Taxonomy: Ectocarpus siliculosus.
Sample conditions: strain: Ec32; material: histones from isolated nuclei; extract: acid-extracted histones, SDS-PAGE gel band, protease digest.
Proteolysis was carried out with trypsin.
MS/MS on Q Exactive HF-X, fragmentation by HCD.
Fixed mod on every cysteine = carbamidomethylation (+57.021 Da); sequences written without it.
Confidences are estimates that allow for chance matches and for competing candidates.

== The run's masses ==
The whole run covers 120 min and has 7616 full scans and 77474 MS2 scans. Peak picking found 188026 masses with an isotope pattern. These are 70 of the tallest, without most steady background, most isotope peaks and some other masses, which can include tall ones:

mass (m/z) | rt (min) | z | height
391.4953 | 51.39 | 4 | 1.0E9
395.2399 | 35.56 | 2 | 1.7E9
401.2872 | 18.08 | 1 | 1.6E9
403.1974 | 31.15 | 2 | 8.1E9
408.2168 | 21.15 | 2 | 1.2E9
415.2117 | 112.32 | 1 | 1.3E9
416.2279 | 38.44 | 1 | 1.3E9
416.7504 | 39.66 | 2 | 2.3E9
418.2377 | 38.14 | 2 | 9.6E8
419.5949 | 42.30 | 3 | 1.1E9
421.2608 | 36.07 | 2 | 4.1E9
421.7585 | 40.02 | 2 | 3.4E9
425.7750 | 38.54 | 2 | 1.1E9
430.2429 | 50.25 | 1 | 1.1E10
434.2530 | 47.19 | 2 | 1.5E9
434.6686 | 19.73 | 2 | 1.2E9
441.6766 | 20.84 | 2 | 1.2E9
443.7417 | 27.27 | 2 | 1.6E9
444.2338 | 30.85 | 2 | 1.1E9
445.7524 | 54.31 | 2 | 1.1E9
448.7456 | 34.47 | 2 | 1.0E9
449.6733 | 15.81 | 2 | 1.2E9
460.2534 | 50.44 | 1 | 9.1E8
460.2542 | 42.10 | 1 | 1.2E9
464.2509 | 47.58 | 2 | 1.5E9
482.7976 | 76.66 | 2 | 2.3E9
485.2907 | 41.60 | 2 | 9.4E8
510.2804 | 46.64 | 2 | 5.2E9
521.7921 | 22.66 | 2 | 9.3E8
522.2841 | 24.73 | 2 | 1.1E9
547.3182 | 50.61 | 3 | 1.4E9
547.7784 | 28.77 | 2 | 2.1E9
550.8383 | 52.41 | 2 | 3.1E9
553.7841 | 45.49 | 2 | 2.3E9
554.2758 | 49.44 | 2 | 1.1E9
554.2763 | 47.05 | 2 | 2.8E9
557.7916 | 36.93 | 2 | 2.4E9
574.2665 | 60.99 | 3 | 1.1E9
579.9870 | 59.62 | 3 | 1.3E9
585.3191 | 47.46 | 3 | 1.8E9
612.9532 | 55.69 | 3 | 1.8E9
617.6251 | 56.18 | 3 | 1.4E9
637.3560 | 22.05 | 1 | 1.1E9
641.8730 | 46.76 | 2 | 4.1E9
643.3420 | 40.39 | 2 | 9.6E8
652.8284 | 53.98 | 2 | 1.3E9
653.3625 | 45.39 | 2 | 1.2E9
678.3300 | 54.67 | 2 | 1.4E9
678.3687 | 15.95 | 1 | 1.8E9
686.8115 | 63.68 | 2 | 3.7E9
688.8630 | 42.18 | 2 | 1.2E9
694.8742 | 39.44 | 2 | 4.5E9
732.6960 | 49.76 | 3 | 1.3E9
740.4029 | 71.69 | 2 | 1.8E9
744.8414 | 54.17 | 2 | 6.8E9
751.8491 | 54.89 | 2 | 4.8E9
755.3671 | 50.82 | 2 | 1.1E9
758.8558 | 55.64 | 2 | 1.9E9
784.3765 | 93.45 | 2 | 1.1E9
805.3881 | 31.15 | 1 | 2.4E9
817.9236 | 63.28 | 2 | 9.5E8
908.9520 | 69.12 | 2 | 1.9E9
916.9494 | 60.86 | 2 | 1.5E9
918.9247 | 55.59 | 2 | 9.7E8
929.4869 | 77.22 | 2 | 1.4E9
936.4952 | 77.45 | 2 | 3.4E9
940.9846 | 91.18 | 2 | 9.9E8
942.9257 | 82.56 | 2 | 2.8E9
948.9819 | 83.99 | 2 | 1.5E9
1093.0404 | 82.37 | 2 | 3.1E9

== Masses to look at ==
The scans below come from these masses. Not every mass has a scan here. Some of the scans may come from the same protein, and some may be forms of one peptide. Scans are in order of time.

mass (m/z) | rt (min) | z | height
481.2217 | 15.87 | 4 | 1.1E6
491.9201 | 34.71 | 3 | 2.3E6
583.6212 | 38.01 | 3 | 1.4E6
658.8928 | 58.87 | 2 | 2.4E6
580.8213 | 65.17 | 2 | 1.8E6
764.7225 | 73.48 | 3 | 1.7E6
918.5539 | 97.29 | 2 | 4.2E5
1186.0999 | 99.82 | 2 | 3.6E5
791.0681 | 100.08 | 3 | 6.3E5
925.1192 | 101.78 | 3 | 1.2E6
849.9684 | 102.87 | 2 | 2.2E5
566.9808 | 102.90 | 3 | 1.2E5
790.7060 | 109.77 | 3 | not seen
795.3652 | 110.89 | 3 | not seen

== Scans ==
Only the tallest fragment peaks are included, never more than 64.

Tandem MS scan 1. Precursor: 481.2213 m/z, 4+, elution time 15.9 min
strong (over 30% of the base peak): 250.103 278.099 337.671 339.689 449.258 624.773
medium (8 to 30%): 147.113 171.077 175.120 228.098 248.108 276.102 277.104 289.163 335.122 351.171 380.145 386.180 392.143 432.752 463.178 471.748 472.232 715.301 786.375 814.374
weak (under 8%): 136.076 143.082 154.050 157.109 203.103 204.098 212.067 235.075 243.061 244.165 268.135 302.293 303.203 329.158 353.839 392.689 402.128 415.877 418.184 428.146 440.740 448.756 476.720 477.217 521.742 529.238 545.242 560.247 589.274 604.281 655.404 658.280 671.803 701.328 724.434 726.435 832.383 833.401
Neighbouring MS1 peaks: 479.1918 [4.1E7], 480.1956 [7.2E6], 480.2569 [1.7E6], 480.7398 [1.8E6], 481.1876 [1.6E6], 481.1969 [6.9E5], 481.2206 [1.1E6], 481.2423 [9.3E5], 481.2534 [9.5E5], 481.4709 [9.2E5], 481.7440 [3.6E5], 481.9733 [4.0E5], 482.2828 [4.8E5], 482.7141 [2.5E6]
Candidates, best first: none found
Seems to contain ions of: NREEEGVK/2 at m/z 480.74, with 147.113 y1; 303.203 y3; 529.238 b4; 658.280 b5; 715.301 b6; 814.374 b7

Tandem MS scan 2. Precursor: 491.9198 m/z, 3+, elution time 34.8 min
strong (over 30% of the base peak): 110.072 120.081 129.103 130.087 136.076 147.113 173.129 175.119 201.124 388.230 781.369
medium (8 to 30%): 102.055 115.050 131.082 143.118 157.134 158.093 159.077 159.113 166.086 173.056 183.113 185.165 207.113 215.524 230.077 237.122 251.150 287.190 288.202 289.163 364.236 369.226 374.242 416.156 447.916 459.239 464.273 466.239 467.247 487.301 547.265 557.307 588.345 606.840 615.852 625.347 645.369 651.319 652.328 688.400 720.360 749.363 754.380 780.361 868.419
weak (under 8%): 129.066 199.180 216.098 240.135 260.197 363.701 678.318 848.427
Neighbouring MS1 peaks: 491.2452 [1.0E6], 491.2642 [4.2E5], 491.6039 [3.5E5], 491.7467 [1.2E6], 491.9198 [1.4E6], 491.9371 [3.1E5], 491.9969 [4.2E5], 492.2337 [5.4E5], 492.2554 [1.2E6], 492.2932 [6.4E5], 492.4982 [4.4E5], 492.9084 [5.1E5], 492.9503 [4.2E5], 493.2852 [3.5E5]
Candidates, best first: no reliable match

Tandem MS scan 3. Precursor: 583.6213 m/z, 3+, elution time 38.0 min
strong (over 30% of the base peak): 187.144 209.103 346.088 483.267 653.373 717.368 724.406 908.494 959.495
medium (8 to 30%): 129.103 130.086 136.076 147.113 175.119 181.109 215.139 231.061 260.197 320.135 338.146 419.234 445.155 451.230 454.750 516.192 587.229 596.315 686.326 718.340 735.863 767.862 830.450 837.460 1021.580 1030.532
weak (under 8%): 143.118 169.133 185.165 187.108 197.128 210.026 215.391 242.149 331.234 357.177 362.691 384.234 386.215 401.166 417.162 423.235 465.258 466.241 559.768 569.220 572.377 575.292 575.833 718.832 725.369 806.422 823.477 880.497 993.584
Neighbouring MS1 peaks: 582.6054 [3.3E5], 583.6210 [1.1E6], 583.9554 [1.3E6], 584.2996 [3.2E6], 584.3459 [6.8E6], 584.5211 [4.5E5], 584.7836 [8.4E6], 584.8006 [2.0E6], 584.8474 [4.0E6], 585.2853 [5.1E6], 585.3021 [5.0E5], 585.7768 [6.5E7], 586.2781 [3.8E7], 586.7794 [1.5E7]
Candidates, best first:
* TIVSTEPDRM[Oxidation]DELAR - 0.90
Annotated peaks: 187.144 a2; 735.863 y13-CH4SO^2; 767.862 y13^2; 215.139 b2; 175.119 y1; 197.128 b2-H2O; 559.768 y9^2
Further peaks fit a co-eluting peptide: RLNPDQLAIK/2 at m/z 584.35, with 147.113 y1; 260.197 y2; 331.234 y3; 384.234 b3; 572.377 y5; 596.315 b5; 837.460 b7; 908.494 b8; 1021.580 b9

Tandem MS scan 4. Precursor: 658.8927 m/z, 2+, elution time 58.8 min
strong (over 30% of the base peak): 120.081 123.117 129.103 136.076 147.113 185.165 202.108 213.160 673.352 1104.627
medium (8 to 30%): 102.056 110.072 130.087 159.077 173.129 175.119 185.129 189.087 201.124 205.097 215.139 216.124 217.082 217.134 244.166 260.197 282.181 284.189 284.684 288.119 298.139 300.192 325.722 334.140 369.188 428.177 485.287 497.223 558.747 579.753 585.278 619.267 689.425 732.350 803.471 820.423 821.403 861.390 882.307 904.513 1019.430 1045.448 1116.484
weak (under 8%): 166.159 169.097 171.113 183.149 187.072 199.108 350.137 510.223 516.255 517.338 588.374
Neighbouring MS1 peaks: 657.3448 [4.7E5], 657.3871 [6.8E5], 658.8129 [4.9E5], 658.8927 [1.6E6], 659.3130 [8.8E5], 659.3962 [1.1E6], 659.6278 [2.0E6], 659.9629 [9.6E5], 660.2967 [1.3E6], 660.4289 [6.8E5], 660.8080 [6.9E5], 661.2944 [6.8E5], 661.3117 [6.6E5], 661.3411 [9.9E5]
Candidates, best first:
* LVSLTNTAGTVLK - 0.99
Annotated peaks: 185.165 a2; 213.160 b2; 129.103 y1-H2O; 1104.627 y11; 147.113 y1; 904.513 y9; 300.192 b3; 282.181 b3-H2O; 130.087 y1-NH3; 803.471 y8; 260.197 y2; 689.425 y7; 517.338 y5; 588.374 y6

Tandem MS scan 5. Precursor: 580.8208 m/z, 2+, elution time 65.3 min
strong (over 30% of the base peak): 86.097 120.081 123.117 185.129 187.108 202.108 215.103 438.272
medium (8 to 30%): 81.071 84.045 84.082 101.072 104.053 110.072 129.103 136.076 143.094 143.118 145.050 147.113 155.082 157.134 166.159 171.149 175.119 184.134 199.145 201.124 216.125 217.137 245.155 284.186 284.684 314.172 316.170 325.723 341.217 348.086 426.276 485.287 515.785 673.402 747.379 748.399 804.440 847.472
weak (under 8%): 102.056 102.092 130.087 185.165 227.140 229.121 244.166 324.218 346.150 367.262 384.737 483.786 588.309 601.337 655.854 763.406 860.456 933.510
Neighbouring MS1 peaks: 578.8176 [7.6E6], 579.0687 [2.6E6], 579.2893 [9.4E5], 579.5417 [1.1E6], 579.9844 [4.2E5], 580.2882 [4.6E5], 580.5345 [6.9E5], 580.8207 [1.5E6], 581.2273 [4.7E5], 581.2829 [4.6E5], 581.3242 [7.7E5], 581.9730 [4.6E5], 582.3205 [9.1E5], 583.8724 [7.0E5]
Candidates, best first:
* DVVVFYPPPK - 0.99
Annotated peaks: 438.272 y4; 187.108 a2; 215.103 b2; 120.081 Imm-F; 84.082 Imm-K-NH3; 136.076 Imm-Y; 129.103 y1-H2O; 314.172 b3; 341.217 y3; 147.113 y1; 748.399 y6; 847.472 y7; 130.087 y1-NH3; 244.166 y2; 601.337 y5; 227.140 y2-NH3

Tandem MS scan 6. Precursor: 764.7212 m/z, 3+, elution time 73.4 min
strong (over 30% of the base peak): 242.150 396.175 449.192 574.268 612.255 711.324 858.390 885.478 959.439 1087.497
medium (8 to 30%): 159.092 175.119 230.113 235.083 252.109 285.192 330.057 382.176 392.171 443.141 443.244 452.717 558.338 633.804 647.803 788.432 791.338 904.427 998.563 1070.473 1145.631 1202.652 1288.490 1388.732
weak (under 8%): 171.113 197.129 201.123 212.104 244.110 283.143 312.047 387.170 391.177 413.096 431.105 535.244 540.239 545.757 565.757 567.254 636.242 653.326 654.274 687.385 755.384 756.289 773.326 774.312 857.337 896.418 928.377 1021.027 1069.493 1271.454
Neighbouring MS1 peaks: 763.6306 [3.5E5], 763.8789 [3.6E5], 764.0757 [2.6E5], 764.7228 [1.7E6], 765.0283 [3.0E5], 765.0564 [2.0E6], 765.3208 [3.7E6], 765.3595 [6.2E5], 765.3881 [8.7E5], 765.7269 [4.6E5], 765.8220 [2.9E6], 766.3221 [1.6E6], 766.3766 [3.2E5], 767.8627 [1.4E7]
Candidates, best first:
* NHSLDSHIWGFLPTENVIGR - 0.99
Annotated peaks: 885.478 y8; 396.175 b7^2; 574.268 b10^2; 252.109 b2; 1388.732 y12; 1202.652 y11; 998.563 y9; 235.083 b2-NH3; 791.338 b7; 175.119 y1; 159.092 Imm-W; 443.244 y8^2; 647.803 b11^2; 904.427 b8; 788.432 y7; 1145.631 y10; 452.717 b8^2; 558.338 y5; 565.757 b10-NH3^2; 773.326 b7-H2O; 391.177 int(WGF); 1021.027 y18^2; 545.757 b9^2; 387.170 b7-H2O^2; 774.312 b7-NH3; 567.254 b5

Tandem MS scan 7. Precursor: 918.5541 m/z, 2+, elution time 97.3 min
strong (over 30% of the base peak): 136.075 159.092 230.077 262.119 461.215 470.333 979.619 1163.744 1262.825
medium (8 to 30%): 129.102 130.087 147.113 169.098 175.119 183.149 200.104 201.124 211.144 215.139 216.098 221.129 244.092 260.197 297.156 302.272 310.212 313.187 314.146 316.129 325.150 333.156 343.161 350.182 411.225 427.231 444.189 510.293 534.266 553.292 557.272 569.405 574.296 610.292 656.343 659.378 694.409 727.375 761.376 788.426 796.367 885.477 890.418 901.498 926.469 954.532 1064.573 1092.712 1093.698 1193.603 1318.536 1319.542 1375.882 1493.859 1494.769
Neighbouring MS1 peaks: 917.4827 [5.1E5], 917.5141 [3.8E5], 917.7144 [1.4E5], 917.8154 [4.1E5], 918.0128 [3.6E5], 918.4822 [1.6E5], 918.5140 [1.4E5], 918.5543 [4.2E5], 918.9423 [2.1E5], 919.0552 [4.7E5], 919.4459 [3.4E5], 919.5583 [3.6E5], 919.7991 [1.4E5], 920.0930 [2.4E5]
Candidates, best first:
* FNAQIVALPALEVPIIK - 0.99
Annotated peaks: 470.333 y4; 979.619 y9; 262.119 b2; 461.215 b4; 1163.744 y11; 1262.825 y12; 129.102 y1-H2O; 333.156 b3; 211.144 int(LP); 510.293 int(PALEV); 1092.712 y10; 147.113 y1; 411.225 int(PALE); 200.104 int(AQ); 183.149 int(LP-CO); 314.146 int(NAQ); 557.272 b5-NH3; 574.296 b5; 444.189 b4-NH3; 260.197 y2; 727.375 b7-NH3; 1375.882 y13; 954.532 b9; 316.129 b3-NH3; 427.231 int(NAQI); 169.098 int(PA); 310.212 int(VPI); 656.343 b6-NH3; 313.187 int(AQI); 130.087 y1-NH3; 569.405 y5

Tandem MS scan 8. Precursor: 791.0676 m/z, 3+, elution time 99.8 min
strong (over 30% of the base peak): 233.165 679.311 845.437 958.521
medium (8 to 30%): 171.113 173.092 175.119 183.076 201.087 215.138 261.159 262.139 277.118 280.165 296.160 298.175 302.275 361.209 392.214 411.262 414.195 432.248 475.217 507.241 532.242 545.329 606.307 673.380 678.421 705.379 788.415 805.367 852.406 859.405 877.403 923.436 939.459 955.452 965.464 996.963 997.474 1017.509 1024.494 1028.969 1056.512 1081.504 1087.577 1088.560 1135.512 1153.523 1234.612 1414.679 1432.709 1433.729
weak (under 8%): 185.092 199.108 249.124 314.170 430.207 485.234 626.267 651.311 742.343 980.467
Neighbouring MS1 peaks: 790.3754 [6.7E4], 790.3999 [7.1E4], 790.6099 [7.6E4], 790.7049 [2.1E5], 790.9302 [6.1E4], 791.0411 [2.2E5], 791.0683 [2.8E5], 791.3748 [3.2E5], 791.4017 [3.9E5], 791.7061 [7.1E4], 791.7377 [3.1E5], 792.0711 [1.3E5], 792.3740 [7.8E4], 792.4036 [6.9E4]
Candidates, best first:
* FIPSLSM[Oxidation]FPTFEIGDQLAVDK - 0.99
Annotated peaks: 845.437 y8; 233.165 a2; 958.521 y9; 679.311 int(PSLSM[Oxidation]F); 432.248 y4; 788.415 y7; 262.139 y2; 361.209 y3; 261.159 b2; 411.262 int(IPSL); 1087.577 y10; 1432.709 y13; 1234.612 y11; 475.217 int(PTFE); 545.329 y5; 673.380 y6; 280.165 int(IPS-H2O); 532.242 int(PSLSM[Oxidation]); 955.452 y17-NH3^2; 414.195 int(IGDQ); 939.459 b8; 298.175 int(IPS)

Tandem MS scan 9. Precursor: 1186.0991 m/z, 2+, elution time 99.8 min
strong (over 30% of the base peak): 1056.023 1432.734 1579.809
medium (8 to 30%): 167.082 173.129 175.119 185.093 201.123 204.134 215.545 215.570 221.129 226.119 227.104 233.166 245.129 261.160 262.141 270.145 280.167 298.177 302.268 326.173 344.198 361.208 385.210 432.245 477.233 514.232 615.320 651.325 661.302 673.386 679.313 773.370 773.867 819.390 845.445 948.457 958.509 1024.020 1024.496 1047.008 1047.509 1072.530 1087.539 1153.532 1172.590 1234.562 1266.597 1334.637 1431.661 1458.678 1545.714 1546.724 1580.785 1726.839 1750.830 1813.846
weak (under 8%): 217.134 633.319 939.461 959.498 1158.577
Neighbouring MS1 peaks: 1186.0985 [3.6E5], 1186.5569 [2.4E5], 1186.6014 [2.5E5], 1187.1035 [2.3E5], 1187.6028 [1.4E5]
The same neutral mass as scan 8, at another charge and at about the same time. The peaks in common include scan 8's b8, y2, y3, y4, y6, y8, y9 and y13.
Candidates, best first:
* FIPSLSM[Oxidation]FPTFEIGDQLAVDK - 0.99
Annotated peaks: 1432.734 y13; 1056.023 y19^2; 1579.809 y14; 845.445 y8; 233.166 a2; 679.313 int(PSLSM[Oxidation]F); 432.245 y4; 1813.846 y16; 280.167 int(IPS-H2O); 958.509 y9; 1024.020 y19-CH4SO^2; 245.129 int(FP); 185.093 int(PS); 1047.509 y19-NH3^2; 261.160 b2; 673.386 y6; 262.141 y2; 361.208 y3; 201.123 int(SL); 1726.839 y15; 173.129 int(SL-CO); 298.177 int(IPS); 167.082 int(PS-H2O); 1047.008 y19-H2O^2; 385.210 int(PSLS); 217.134 int(FP-CO); 939.461 b8

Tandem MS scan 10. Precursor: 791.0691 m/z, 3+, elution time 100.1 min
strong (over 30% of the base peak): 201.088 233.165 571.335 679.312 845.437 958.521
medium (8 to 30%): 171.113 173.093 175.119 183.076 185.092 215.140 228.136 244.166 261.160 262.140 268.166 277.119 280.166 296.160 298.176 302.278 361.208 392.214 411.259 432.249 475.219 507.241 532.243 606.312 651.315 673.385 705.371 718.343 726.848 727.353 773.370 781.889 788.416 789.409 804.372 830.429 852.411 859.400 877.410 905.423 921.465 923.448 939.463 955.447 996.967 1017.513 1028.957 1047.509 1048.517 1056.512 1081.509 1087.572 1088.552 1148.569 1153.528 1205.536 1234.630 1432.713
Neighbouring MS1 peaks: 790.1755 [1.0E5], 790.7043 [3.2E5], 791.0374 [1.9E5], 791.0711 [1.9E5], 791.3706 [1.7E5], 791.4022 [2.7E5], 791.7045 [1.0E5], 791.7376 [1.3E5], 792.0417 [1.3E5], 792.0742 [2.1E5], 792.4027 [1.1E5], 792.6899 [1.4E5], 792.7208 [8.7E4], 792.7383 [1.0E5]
Same neutral mass as scan 9, in a different charge state and at about the same time. Recurring here: scan 9's b2, b8, y2, y3, y4, y6, y8 and y9.
Candidates, best first:
* FIPSLSM[Oxidation]FPTFEIGDQLAVDK - 0.99
Annotated peaks: 845.437 y8; 233.165 a2; 958.521 y9; 679.312 int(PSLSM[Oxidation]F); 788.416 y7; 262.140 y2; 261.160 b2; 432.249 y4; 361.208 y3; 1087.572 y10; 298.176 int(IPS); 1234.630 y11; 781.889 y14-NH3^2; 475.219 int(PTFE); 939.463 b8; 280.166 int(IPS-H2O); 673.385 y6; 532.243 int(PSLSM[Oxidation]); 411.259 int(IPSL); 1047.509 y19-NH3^2

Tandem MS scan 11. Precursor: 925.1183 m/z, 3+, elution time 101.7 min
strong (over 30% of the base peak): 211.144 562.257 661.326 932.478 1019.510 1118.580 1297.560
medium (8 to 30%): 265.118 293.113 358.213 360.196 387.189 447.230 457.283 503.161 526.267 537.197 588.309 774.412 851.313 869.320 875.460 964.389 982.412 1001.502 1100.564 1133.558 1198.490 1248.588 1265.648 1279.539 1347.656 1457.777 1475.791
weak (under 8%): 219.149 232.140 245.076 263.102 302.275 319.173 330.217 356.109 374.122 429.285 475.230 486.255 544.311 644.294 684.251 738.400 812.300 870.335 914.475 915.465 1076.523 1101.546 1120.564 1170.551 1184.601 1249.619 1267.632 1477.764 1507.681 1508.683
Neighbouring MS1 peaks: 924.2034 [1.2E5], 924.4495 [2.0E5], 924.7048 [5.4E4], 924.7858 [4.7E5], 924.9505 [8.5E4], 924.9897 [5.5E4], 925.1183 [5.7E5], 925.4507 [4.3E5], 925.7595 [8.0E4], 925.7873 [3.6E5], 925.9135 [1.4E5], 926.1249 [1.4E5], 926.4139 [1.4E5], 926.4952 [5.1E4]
Candidates, best first: unknown

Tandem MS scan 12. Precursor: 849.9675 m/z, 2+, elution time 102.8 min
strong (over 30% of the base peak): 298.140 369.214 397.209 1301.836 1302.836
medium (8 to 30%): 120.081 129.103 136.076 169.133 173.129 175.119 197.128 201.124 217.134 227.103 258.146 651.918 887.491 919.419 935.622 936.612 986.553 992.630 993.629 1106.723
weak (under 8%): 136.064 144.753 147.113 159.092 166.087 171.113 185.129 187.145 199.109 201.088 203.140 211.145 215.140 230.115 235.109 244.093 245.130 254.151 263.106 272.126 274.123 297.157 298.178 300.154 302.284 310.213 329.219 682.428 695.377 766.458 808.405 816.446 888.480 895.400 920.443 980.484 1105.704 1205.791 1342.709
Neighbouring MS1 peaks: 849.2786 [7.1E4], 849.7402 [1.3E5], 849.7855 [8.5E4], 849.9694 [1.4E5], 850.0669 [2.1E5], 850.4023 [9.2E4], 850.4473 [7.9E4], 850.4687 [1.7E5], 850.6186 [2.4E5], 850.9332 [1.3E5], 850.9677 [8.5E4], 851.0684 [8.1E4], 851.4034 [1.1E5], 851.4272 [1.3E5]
Candidates, best first:
* TVGVDQLVAAVDEALAK - 0.90
Annotated peaks: 986.553 y10; 887.491 y9; 201.124 b2; 129.103 y1-H2O; 173.129 a2; 258.146 b3; 147.113 y1; 816.446 y8; 695.377 b7-H2O

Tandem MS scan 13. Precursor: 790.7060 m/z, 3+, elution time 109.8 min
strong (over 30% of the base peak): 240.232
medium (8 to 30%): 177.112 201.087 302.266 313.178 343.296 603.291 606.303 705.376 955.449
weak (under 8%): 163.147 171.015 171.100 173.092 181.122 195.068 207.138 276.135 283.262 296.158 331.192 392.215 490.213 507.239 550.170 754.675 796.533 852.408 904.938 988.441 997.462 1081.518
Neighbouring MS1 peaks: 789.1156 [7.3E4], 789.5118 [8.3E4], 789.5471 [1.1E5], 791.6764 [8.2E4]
Candidates, best first: unassigned

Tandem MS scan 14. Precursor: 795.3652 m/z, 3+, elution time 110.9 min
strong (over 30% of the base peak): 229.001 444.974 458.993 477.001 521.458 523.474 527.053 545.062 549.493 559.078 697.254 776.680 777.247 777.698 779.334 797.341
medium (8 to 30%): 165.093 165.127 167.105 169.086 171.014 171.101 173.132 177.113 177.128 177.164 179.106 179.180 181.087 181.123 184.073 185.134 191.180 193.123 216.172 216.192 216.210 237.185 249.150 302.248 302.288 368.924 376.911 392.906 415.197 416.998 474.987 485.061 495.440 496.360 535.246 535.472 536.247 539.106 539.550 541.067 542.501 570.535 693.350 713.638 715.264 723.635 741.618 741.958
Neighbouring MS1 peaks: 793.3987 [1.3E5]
Candidates, best first: none found

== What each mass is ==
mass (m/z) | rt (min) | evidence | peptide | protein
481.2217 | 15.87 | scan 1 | unknown | -
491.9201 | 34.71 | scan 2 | unknown | -
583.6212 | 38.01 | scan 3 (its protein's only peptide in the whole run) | TIVSTEPDRM[Oxidation]DELAR | Uncharacterized protein (D7FSP1) (rests on one peptide)
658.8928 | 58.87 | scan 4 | LVSLTNTAGTVLK | HBS1
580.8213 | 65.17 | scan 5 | DVVVFYPPPK | Mitochondrial inner membrane protease subunit (D8LS42)
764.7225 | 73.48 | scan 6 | NHSLDSHIWGFLPTENVIGR | Mitochondrial inner membrane protease subunit (D8LS42)
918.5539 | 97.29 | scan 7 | FNAQIVALPALEVPIIK | HBS1
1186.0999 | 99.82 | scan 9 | FIPSLSM[Oxidation]FPTFEIGDQLAVDK | Mitochondrial inner membrane protease subunit (D8LS42)
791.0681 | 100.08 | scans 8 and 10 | FIPSLSM[Oxidation]FPTFEIGDQLAVDK | Mitochondrial inner membrane protease subunit (D8LS42)
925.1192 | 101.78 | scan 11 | unknown | -
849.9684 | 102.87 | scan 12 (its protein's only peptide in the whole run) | TVGVDQLVAAVDEALAK | VWFA domain-containing protein (D8LT14) (rests on one peptide)
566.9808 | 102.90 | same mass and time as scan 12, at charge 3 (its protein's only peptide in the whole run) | TVGVDQLVAAVDEALAK | VWFA domain-containing protein (D8LT14) (rests on one peptide)
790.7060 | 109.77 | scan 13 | unknown | -
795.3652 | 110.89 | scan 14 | unknown | -

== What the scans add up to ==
- Scans 4 and 7: 2 peptides of HBS1, eRF3-like GTPase involved in mRNA''no-go decay (HBS1, D8LL19). These scans cover residues 689-705 and 725-737 of its 793 residues.
- Scans 5, 6, 8, 9 and 10: 3 peptides of Mitochondrial inner membrane protease subunit (Esi_0070_0014, D8LS42). These scans cover residues 137-157, 170-179 and 249-268 of its 284 residues.